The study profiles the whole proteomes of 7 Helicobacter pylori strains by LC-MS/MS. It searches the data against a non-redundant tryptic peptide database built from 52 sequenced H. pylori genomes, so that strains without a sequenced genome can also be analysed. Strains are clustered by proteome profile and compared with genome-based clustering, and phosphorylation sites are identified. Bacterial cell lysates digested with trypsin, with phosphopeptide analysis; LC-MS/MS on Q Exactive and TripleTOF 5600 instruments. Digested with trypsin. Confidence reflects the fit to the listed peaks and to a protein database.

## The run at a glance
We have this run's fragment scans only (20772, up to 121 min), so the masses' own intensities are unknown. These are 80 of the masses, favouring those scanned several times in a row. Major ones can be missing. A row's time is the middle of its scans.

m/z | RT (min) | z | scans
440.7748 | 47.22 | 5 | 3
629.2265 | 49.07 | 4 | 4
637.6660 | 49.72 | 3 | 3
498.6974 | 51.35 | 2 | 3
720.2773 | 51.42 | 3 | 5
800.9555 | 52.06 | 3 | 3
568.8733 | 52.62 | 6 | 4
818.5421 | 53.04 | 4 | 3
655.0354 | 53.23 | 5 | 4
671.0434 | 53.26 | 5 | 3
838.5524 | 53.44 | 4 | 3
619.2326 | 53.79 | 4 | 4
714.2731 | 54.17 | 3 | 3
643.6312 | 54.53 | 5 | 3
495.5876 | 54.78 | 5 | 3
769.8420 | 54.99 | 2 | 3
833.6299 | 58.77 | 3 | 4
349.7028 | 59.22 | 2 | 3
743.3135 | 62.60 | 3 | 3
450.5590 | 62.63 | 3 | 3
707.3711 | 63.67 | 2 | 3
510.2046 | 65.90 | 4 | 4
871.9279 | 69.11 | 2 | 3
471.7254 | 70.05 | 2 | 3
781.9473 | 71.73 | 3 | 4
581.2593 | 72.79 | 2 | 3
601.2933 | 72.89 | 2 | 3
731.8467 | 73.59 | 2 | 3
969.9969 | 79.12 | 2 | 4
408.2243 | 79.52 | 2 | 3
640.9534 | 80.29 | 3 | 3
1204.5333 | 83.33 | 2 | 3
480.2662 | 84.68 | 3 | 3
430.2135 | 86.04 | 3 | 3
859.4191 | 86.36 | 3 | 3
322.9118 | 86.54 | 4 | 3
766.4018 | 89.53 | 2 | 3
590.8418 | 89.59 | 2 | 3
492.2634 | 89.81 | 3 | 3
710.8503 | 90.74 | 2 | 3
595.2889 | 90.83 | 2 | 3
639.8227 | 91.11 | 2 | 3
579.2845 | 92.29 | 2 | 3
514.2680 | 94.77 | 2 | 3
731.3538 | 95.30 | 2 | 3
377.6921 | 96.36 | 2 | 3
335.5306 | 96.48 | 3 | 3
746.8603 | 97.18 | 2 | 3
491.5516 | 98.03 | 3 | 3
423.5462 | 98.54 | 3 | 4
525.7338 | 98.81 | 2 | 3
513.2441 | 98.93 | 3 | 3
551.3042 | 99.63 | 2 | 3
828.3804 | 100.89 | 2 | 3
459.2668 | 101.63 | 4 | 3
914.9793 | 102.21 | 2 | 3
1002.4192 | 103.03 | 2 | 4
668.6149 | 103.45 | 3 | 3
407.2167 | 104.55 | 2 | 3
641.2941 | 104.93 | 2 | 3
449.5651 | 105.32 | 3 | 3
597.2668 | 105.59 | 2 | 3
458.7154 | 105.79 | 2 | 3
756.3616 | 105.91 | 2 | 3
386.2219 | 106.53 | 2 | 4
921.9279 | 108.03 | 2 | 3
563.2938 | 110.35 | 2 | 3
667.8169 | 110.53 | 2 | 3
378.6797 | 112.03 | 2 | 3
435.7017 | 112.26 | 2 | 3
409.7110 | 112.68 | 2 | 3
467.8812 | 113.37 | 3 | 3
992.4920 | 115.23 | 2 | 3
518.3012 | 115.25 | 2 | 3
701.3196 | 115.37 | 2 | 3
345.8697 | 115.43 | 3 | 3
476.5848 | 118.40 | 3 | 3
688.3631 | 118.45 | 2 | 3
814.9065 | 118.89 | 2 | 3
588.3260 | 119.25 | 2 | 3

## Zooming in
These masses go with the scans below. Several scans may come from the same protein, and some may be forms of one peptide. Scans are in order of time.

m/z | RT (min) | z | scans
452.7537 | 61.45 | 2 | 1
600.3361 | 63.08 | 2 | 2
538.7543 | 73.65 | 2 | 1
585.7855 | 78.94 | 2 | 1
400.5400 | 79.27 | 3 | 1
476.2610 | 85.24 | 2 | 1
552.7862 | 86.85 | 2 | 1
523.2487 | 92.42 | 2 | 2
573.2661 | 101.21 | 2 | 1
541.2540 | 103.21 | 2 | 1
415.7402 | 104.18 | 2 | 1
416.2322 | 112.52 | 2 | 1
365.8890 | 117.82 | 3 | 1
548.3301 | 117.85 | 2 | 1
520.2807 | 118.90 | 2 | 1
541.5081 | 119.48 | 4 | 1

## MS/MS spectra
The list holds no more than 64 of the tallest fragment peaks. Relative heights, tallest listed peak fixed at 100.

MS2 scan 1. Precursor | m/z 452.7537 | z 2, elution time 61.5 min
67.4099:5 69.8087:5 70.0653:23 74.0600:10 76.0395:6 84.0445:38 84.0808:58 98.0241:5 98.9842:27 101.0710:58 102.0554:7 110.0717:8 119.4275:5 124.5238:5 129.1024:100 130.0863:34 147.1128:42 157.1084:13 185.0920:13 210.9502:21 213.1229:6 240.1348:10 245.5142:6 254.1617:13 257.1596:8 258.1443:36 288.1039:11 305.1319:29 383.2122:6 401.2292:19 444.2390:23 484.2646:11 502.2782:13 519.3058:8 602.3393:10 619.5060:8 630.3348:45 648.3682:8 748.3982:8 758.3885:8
Peak assignments:
y1: 147.1128
y6: 748.3982
b2: 254.1617
b3: 401.2292
b4: 502.2782
b5: 630.3348
b6: 758.3885
y1-H2O: 129.1024
y1-NH3: 130.0863
y2-H2O: 257.1596
y2-NH3: 258.1443
b4-H2O: 484.2646
a5: 602.3393
parent-NH3++: 444.2390
P immonium: 70.0653
T immonium: 74.0600
Q-NH3 immonium: 84.0445
K-NH3 immonium: 84.0808
Q immonium: 101.0710
Assignment: RPFTQQK
Match confidence: secure, 99%
From: Cag pathogenicity island protein 7 (cag7, A0A2Z5VEQ1)

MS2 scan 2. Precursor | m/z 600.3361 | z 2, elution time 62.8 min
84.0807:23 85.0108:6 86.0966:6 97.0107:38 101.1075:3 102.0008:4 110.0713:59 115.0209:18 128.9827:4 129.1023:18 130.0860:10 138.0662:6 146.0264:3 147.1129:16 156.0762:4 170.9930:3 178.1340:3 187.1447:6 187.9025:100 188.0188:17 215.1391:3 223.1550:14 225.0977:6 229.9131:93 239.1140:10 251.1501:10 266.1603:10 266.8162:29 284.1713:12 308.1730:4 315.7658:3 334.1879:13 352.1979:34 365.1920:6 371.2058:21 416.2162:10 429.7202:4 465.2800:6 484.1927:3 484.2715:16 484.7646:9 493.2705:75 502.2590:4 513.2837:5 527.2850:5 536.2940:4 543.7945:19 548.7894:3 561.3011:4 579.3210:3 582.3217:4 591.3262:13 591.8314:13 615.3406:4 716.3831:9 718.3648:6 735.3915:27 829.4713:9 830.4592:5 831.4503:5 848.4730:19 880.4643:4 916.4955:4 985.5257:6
Peak assignments:
y1: 147.1129
y2: 284.1713
y3: 371.2058
y6: 735.3915
y7: 848.4730
y8: 985.5257
y8++: 493.2705
y9++: 543.7945
b2: 215.1391
b3: 352.1979
b4: 465.2800
b5: 579.3210
b6: 716.3831
b7: 829.4713
b8: 916.4955
b9++: 527.2850
y1-H2O: 129.1023
y1-NH3: 130.0860
y2-H2O: 266.1603
y6-NH3: 718.3648
y7-H2O: 830.4592
y7-NH3: 831.4503
y8-H2O++: 484.2715
b3-H2O: 334.1879
a2: 187.1447
parent-H2O++: 591.3262
int HI-CO: 223.1550
int SH: 225.0977
int TH: 239.1140
int HI: 251.1501
int HIN: 365.1920
K-NH3 immonium: 84.0807
L/I immonium: 86.0966
K immonium: 101.1075
H immonium: 110.0713
parent-H2O++ 13C: 591.8314
Assignment: LTHINHISHK
Match confidence: secure, 99%
From: Competence protein (AA973_05590, A0A024C9F8)

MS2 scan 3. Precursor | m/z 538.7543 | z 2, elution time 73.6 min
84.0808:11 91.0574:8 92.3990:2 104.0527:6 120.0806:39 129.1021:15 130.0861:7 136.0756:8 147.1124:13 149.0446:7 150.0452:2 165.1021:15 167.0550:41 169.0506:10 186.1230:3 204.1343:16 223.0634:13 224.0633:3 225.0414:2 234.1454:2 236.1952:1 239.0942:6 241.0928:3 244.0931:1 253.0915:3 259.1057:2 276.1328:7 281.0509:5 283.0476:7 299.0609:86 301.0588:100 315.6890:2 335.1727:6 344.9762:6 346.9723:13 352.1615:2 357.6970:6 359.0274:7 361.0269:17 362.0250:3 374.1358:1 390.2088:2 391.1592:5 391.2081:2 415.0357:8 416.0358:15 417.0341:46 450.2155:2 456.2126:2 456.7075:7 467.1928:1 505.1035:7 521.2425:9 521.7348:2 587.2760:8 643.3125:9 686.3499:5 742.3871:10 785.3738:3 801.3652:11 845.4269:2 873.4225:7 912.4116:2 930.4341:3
Peak assignments:
y1: 147.1124
y2: 234.1454
y4: 450.2155
y5: 587.2760
y6: 686.3499
y7: 801.3652
b2: 276.1328
b3: 391.1592
y1-H2O: 129.1021
y1-NH3: 130.0861
y8-NH3: 912.4116
y8-H2O++: 456.2126
y8-NH3++: 456.7075
b2-NH3: 259.1057
b3-NH3: 374.1358
K-NH3 immonium: 84.0808
F immonium: 120.0806
Assignment: FQDVHDTSK
Match confidence: secure, 99%
From: Laminin subunit alpha-2 (HPKE_12470, A0A7G1HNT9)

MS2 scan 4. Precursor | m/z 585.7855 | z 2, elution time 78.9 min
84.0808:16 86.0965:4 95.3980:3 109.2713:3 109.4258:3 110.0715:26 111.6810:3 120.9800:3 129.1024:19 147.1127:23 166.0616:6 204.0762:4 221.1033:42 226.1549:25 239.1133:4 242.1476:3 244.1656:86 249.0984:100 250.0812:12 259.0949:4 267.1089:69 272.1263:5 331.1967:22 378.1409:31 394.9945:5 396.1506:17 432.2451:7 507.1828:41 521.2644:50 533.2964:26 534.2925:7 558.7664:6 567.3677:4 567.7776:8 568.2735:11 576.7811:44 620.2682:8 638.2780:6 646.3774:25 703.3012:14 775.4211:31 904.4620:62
Peak assignments:
y1: 147.1127
y2: 244.1656
y3: 331.1967
y4: 432.2451
y5: 533.2964
y6: 646.3774
y7: 775.4211
y8: 904.4620
y9++: 521.2644
b2: 267.1089
b3: 396.1506
b5: 638.2780
y1-H2O: 129.1024
y2-H2O: 226.1549
b2-H2O: 249.0984
b3-H2O: 378.1409
b4-H2O: 507.1828
b5-H2O: 620.2682
a2: 239.1133
parent-H2O++: 576.7811
int EE: 259.0949
K-NH3 immonium: 84.0808
L/I immonium: 86.0965
H immonium: 110.0715
Assignment: EHEEITTSPK
Match confidence: secure, 99%
From: Cag pathogenicity island protein 7 (cag7, A0A2Z5VEQ1)

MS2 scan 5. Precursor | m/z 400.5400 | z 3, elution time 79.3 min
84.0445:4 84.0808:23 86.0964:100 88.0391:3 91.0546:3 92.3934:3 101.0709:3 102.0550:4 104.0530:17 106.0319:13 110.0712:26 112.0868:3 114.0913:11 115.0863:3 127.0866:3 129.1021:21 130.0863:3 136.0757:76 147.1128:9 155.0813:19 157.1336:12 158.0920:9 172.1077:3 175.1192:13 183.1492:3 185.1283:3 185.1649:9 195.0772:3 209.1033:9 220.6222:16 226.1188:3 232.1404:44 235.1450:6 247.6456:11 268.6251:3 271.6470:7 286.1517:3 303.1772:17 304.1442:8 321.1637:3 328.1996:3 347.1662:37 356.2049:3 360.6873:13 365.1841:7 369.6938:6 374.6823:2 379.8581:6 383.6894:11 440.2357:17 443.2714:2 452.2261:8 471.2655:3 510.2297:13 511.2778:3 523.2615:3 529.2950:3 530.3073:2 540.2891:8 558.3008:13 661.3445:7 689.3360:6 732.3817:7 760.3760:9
Peak assignments:
y1: 175.1192
y2: 232.1404
y3: 303.1772
y4: 440.2357
y4++: 220.6222
y5: 511.2778
b4: 471.2655
b5: 558.3008
b6: 689.3360
b7: 760.3760
y1-NH3: 158.0920
y3-NH3: 286.1517
b5-H2O: 540.2891
a4: 443.2714
a5: 530.3073
a6: 661.3445
a7: 732.3817
int AH: 209.1033
L/I immonium: 86.0964
M immonium: 104.0530
H immonium: 110.0712
R-NH3 immonium: 112.0868
Assignment: (+57.02)-RGSISMAHAGR
Match confidence: outside chance, 30%
Also possible: (+57.02)-RGSLSMAHAGR (outside chance, 30%)
The I/L forms fit the peaks equally well.
From: Peptidyl-prolyl cis-trans isomerase (ppiA, O25982), if the peptide is right

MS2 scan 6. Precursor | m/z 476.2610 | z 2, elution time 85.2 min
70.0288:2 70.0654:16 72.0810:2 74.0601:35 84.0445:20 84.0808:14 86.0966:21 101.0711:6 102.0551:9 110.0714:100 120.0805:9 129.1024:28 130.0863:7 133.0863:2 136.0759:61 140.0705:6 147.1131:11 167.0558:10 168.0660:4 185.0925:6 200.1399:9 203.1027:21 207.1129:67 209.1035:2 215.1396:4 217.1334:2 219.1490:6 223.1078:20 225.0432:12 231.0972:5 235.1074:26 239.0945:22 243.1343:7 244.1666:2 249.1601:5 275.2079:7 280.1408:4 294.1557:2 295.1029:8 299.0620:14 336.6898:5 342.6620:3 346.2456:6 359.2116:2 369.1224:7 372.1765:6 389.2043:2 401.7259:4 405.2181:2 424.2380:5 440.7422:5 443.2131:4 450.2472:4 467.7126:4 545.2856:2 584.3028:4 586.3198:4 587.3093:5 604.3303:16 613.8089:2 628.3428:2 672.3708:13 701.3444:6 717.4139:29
Peak assignments:
y1: 147.1131
y2: 275.2079
y3: 346.2456
y5: 604.3303
y6: 717.4139
y6++: 359.2116
y7++: 440.7422
b2: 235.1074
y1-H2O: 129.1024
y1-NH3: 130.0863
y5-H2O: 586.3198
y5-NH3: 587.3093
y5-NH3++: 294.1557
a2: 207.1129
int LEE: 372.1765
int LEEA: 443.2131
E-H2O immonium: 84.0445
K-NH3 immonium: 84.0808
L/I immonium: 86.0966
E immonium: 102.0551
Y immonium: 136.0759
Assignment: AYLEEAKK
Match confidence: probable, 90%
From: Cag pathogenicity island protein 7 (cag7, A0A2Z5VEQ1)

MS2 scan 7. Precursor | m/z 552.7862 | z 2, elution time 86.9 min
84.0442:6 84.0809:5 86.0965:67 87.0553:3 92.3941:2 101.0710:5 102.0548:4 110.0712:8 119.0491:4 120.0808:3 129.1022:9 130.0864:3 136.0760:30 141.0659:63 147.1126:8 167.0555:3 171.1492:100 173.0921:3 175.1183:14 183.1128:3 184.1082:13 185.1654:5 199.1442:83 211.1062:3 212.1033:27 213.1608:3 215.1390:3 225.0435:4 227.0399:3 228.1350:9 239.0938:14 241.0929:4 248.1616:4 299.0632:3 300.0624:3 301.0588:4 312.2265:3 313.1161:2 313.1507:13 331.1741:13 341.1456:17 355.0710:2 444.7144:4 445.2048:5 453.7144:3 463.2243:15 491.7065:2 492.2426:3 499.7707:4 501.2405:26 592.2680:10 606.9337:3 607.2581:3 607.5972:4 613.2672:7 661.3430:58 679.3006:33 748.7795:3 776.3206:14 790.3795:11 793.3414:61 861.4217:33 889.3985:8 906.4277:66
Peak assignments:
y1: 175.1183
y4: 463.2243
y5: 592.2680
y6: 679.3006
y7: 793.3414
y8: 906.4277
y8++: 453.7144
b2: 199.1442
b3: 312.2265
y3-H2O: 331.1741
y7-NH3: 776.3206
y8-NH3: 889.3985
y8-H2O++: 444.7144
y8-NH3++: 445.2048
a2: 171.1492
int VI-CO: 185.1654
int VI: 213.1608
int IN: 228.1350
E-H2O immonium: 84.0442
L/I immonium: 86.0965
N immonium: 87.0553
E immonium: 102.0548
Assignment: VVINSENSSR
Match confidence: secure, 99%
From: a variant or close relative of UvrABC system protein A (uvrA, Q9ZLD6)

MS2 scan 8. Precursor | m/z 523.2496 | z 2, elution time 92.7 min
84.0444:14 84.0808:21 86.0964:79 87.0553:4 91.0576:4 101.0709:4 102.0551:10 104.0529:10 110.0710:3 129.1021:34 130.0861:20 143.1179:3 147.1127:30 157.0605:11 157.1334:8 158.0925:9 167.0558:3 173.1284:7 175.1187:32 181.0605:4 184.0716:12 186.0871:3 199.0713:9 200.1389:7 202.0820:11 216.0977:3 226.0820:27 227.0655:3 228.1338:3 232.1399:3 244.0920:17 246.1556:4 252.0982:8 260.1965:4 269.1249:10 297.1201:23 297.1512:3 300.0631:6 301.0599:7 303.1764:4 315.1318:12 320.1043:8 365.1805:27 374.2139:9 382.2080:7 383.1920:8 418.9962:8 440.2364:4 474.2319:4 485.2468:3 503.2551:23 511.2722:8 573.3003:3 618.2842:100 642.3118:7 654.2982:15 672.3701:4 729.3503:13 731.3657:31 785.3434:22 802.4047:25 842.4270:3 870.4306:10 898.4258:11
Peak assignments:
y1: 175.1187
y2: 246.1556
y3: 374.2139
y4: 503.2551
y5: 618.2842
y6: 731.3657
y7: 802.4047
b2: 244.0920
b3: 315.1318
y1-NH3: 158.0925
y4-H2O: 485.2468
b2-H2O: 226.0820
b2-NH3: 227.0655
b3-H2O: 297.1201
a1: 102.0551
a2: 216.0977
int NA: 186.0871
E-H2O immonium: 84.0444
L/I immonium: 86.0964
N immonium: 87.0553
Q immonium: 101.0709
Assignment: ENAIDEQAR
Match confidence: secure, 99%
From: Competence protein (AA973_05590, A0A024C9F8)

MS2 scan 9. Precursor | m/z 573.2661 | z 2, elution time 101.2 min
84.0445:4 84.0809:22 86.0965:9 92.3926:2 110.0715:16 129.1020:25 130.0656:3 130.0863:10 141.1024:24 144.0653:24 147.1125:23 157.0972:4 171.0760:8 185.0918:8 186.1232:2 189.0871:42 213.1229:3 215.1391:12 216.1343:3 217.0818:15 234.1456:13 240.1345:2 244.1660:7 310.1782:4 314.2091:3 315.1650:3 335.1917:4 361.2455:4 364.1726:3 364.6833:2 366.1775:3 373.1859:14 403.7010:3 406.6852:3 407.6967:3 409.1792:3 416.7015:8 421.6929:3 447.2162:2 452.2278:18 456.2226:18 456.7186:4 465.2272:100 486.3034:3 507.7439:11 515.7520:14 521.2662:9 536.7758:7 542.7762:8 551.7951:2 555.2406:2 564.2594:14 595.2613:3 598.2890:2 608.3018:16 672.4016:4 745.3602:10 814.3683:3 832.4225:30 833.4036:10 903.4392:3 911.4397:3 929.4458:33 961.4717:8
Peak assignments:
y1: 147.1125
y2: 234.1456
y3: 335.1917
y4: 521.2662
y5: 608.3018
y6: 745.3602
y6++: 373.1859
y7++: 416.7015
y8: 929.4458
y8++: 465.2272
y9++: 515.7520
b2: 217.0818
y1-H2O: 129.1020
y1-NH3: 130.0863
y2-H2O: 216.1343
y7-H2O++: 407.6967
y8-H2O: 911.4397
y8-H2O++: 456.2226
y8-NH3++: 456.7186
a2: 189.0871
parent-H2O++: 564.2594
int PS-CO: 157.0972
int PS: 185.0918
int PSHS: 409.1792
int PSHSW: 595.2613
K-NH3 immonium: 84.0809
H immonium: 110.0715
Assignment: DTPSHSWTSK
Match confidence: secure, 99%
From: YifB family Mg chelatase-like AAA ATPase (RGC53_02545, A0AAW8XEB4)

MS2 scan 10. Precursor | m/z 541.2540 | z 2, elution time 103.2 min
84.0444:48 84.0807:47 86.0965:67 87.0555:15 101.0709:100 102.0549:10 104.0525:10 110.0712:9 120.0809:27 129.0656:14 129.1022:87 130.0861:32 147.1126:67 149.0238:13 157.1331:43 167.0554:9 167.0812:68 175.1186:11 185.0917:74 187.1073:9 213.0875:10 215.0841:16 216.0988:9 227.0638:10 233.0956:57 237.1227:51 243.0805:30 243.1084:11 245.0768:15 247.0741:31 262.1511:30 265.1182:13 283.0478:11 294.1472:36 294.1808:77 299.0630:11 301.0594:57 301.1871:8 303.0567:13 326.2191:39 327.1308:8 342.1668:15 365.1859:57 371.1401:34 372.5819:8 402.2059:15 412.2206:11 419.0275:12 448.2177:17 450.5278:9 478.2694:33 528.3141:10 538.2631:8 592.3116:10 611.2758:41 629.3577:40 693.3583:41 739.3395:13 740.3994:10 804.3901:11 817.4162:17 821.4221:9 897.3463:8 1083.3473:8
Peak assignments:
y1: 147.1126
y2: 294.1472
y3: 365.1859
y4: 478.2694
y5: 592.3116
y6: 693.3583
y7: 821.4221
y1-H2O: 129.1022
y1-NH3: 130.0861
y3-CH4SO: 301.1871
y5-CH4SO: 528.3141
y6-CH4SO: 629.3577
y7-NH3: 804.3901
y7-H2O++: 402.2059
b2-H2O: 243.0805
b3-H2O: 371.1401
a1: 102.0549
a2: 233.0956
E-H2O immonium: 84.0444
K-NH3 immonium: 84.0807
L/I immonium: 86.0965
N immonium: 87.0555
Q immonium: 101.0709
M immonium: 104.0525
Assignment: EMQTNIAM(+15.99)K
Match confidence: secure, 99%
From: Large ribosomal subunit assembly factor BipA (bipA, O25225)

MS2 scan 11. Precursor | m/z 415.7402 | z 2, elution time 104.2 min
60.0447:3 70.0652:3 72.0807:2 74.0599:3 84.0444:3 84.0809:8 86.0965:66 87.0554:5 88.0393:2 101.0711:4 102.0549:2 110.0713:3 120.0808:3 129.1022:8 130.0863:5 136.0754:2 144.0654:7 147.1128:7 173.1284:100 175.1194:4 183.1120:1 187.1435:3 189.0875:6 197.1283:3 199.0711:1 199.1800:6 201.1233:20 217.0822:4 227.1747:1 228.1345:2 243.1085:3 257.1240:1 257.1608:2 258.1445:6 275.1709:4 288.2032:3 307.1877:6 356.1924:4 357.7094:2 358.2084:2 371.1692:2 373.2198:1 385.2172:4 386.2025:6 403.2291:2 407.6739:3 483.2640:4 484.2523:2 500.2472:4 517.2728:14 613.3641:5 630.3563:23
Peak assignments:
y1: 147.1128
y2: 275.1709
y3: 403.2291
y4: 517.2728
y5: 630.3563
b2: 201.1233
y1-H2O: 129.1022
y1-NH3: 130.0863
y2-H2O: 257.1608
y2-NH3: 258.1445
y3-H2O: 385.2172
y3-NH3: 386.2025
y4-NH3: 500.2472
b2-H2O: 183.1120
a1: 60.0447
a2: 173.1284
int LL-CO: 199.1800
int LL: 227.1747
int LN: 228.1345
int NQ: 243.1085
int QQ: 257.1240
int LNQ: 356.1924
int NQQ: 371.1692
int LNQQ: 484.2523
Q-NH3 immonium: 84.0444
K-NH3 immonium: 84.0809
L/I immonium: 86.0965
N immonium: 87.0554
Q immonium: 101.0711
Assignment: SLLNQQK
Match confidence: secure, 99%
From: Cag pathogenicity island protein 7 (cag7, A0A2Z5VEQ1)

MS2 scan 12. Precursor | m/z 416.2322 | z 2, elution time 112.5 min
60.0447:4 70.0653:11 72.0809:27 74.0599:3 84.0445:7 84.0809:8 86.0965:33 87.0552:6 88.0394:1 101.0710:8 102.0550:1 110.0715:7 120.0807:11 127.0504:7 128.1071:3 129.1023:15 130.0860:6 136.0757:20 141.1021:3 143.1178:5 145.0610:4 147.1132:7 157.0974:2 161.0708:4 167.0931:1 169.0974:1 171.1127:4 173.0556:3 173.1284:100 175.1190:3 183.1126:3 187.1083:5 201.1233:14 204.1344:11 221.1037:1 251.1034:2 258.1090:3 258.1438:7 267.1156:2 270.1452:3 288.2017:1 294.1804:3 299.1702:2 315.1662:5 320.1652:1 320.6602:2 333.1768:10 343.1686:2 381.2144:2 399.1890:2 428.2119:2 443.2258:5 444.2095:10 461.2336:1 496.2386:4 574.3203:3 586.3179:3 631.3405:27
Peak assignments:
y1: 147.1132
y2: 333.1768
y3: 461.2336
y4: 574.3203
y5: 631.3405
b2: 201.1233
b3: 258.1438
y1-H2O: 129.1023
y1-NH3: 130.0860
y2-H2O: 315.1662
y3-H2O: 443.2258
y3-NH3: 444.2095
b2-H2O: 183.1126
a1: 60.0447
a2: 173.1284
int LG-CO: 143.1178
int LG: 171.1127
int GLQ: 299.1702
int LQE(+57.02): 428.2119
Q-NH3 immonium: 84.0445
K-NH3 immonium: 84.0809
L/I immonium: 86.0965
Q immonium: 101.0710
Assignment: SLGLQE(+57.02)K
Match confidence: favoured, 75%
From: Large ribosomal subunit protein uL23 (rplW, P66119), if the peptide is right

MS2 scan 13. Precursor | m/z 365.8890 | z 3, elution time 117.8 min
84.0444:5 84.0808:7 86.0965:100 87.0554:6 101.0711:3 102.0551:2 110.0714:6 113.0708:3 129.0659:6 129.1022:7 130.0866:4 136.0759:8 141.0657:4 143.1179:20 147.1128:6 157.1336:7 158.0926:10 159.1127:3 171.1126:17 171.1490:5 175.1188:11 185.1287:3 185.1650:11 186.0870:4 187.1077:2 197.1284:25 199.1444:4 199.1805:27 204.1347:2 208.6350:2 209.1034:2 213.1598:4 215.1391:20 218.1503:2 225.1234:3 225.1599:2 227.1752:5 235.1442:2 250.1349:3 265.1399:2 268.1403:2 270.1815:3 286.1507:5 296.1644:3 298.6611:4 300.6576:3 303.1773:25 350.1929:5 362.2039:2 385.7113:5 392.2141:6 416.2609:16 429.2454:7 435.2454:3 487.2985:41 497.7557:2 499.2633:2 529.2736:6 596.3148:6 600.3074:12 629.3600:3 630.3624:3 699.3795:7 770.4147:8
Peak assignments:
y1: 147.1128
y2: 218.1503
y4: 392.2141
y5: 529.2736
y5++: 265.1399
y6: 600.3074
y6++: 300.6576
y7: 699.3795
y7++: 350.1929
y8: 770.4147
y8++: 385.7113
y9++: 435.2454
b2: 227.1752
y1-H2O: 129.1022
y1-NH3: 130.0866
a2: 199.1805
int VAV: 270.1815
K-NH3 immonium: 84.0808
L/I immonium: 86.0965
H immonium: 110.0714
Assignment: LIVAVAHSSAK
Match confidence: secure, 99%
From: Phosphopantetheine adenylyltransferase (coaD, O26010)

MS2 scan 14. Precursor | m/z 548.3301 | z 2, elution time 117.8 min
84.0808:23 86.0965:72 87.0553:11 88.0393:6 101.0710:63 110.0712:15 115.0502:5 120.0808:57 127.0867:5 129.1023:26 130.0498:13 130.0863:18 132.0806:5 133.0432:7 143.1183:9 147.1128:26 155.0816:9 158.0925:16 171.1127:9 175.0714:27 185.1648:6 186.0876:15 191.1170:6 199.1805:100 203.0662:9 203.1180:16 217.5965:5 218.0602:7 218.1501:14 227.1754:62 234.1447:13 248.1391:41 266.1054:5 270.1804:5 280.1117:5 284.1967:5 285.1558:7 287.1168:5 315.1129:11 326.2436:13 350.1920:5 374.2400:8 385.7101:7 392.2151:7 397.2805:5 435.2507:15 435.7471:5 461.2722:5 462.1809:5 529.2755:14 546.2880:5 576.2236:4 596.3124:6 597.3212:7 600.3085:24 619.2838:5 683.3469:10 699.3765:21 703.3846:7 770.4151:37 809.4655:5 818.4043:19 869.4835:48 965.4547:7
The same neutral mass as scan 13, at another charge and at about the same time. The peaks in common include that scan's y4, y5, y6, y7, y7++, y8, y8++ and y9++.
Peak assignments:
y1: 147.1128
y2: 218.1501
y4: 392.2151
y5: 529.2755
y6: 600.3085
y7: 699.3765
y7++: 350.1920
y8: 770.4151
y8++: 385.7101
y9: 869.4835
y9++: 435.2507
b2: 227.1754
b3: 326.2436
b4: 397.2805
y1-H2O: 129.1023
y1-NH3: 130.0863
a2: 199.1805
int VA-CO: 143.1183
int VA: 171.1127
int SS: 175.0714
int VAV: 270.1804
int IVA: 284.1967
K-NH3 immonium: 84.0808
L/I immonium: 86.0965
H immonium: 110.0712
Assignment: LIVAVAHSSAK
Match confidence: secure, 99%
From: Phosphopantetheine adenylyltransferase (coaD, O26010)

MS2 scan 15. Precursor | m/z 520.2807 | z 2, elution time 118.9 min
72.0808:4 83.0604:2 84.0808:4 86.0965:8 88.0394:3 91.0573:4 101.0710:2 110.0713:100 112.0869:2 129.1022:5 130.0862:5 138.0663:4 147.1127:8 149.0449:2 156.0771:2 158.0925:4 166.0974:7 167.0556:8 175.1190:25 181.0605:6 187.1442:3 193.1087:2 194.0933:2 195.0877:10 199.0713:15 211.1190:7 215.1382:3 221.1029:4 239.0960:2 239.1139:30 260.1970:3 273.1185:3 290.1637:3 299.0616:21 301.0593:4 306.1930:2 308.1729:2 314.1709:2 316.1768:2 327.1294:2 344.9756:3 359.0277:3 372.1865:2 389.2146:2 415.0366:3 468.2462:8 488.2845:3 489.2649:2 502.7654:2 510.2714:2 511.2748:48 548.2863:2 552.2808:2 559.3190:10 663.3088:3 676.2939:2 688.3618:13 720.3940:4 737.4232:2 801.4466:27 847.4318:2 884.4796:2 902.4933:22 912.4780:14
Peak assignments:
y1: 175.1190
y3: 389.2146
y4: 488.2845
y5: 559.3190
y6: 688.3618
y7: 801.4466
y8: 902.4933
b2: 239.1139
b5: 552.2808
y1-NH3: 158.0925
y2-NH3: 273.1185
y3-NH3: 372.1865
y8-H2O: 884.4796
b2-H2O: 221.1029
b8-H2O: 847.4318
a2: 211.1190
parent-H2O++: 511.2748
int TI-CO: 187.1442
int TI: 215.1382
int IEA: 314.1709
V immonium: 72.0808
L/I immonium: 86.0965
D immonium: 88.0394
H immonium: 110.0713
R-NH3 immonium: 112.0869
Assignment: HTIEAVVDR
Match confidence: secure, 99%
From: UvrABC system protein A (uvrA, Q9ZLD6)

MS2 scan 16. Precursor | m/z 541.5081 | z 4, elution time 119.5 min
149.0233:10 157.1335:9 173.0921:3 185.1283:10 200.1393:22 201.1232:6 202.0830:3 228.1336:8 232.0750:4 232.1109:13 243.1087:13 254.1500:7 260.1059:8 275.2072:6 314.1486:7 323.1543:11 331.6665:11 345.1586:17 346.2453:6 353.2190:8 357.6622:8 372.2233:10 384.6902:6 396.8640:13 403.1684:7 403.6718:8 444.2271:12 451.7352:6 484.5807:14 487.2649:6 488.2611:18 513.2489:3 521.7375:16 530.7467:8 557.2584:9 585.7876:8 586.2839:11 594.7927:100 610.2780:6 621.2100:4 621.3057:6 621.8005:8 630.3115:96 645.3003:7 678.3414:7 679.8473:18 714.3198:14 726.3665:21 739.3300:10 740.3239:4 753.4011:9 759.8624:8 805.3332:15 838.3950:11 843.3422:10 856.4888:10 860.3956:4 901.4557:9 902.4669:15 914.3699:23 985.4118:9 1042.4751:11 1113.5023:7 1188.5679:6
Peak assignments:
y2: 275.2072
y3: 346.2453
y10: 1188.5679
y10++: 594.7927
y10+++: 396.8640
y11++: 630.3115
y12++: 679.8473
y13++: 759.8624
y15++: 860.3956
b2: 185.1283
b3: 345.1586
b4: 444.2271
b6: 645.3003
b7: 805.3332
y10-H2O++: 585.7876
y10-NH3++: 586.2839
y11-H2O++: 621.3057
y11-NH3++: 621.8005
b5-H2O: 513.2489
a2: 157.1335
int AK: 200.1393
int SN: 202.0830
int AC(+57.02): 232.0750
int C(+57.02)V-CO: 232.1109
int C(+57.02)V: 260.1059
Assignment: IAC(+57.02)VSNC(+57.02)VAPC(+57.02)NRGEEAKK
Match confidence: secure, 99%
From: 2-nitropropane dioxygenase (C2842_03950, A0A0B2E3F3)

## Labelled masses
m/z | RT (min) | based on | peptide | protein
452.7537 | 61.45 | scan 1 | RPFTQQK | cag7
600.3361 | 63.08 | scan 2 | LTHINHISHK | Competence protein (A0A024C9F8)
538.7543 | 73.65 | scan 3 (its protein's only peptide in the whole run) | FQDVHDTSK | Laminin subunit alpha-2 (A0A7G1HNT9) (rests on one peptide)
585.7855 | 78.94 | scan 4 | EHEEITTSPK | cag7
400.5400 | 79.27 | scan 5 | (+57.02)-RGSISMAHAGR (only a guess) | ppiA, if the peptide is right
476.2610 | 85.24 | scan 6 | AYLEEAKK | cag7
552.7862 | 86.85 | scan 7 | VVINSENSSR | a variant or close relative of uvrA
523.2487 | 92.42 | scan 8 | ENAIDEQAR | Competence protein (A0A024C9F8)
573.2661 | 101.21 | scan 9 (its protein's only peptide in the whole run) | DTPSHSWTSK | YifB family Mg chelatase-like AAA ATPase (A0AAW8XEB4) (rests on one peptide)
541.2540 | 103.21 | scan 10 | EMQTNIAM(+15.99)K | bipA
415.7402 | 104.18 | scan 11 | SLLNQQK | cag7
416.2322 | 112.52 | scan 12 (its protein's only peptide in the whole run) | SLGLQE(+57.02)K (uncertain) | rplW, if the peptide is right (rests on one peptide)
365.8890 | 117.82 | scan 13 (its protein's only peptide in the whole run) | LIVAVAHSSAK | coaD (rests on one peptide)
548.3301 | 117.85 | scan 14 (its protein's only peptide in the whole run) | LIVAVAHSSAK | coaD (rests on one peptide)
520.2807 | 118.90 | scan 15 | HTIEAVVDR | uvrA
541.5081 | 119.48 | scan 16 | IAC(+57.02)VSNC(+57.02)VAPC(+57.02)NRGEEAKK | 2-nitropropane dioxygenase (A0A0B2E3F3)

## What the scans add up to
- Scans 1, 4, 6 and 11: 4 peptides of Cag pathogenicity island protein 7 (cag7, A0A2Z5VEQ1). These scans cover residues 101-107, 502-508, 1050-1057 and 1918-1927 of its 1930 residues.
- Scans 2 and 8: 2 peptides of Competence protein (AA973_05590, A0A024C9F8). These scans cover residues 5-14 and 49-57 of its 183 residues.
- Scans 7 and 15: 2 peptides of UvrABC system protein A (uvrA, Q9ZLD6) or of its close relatives.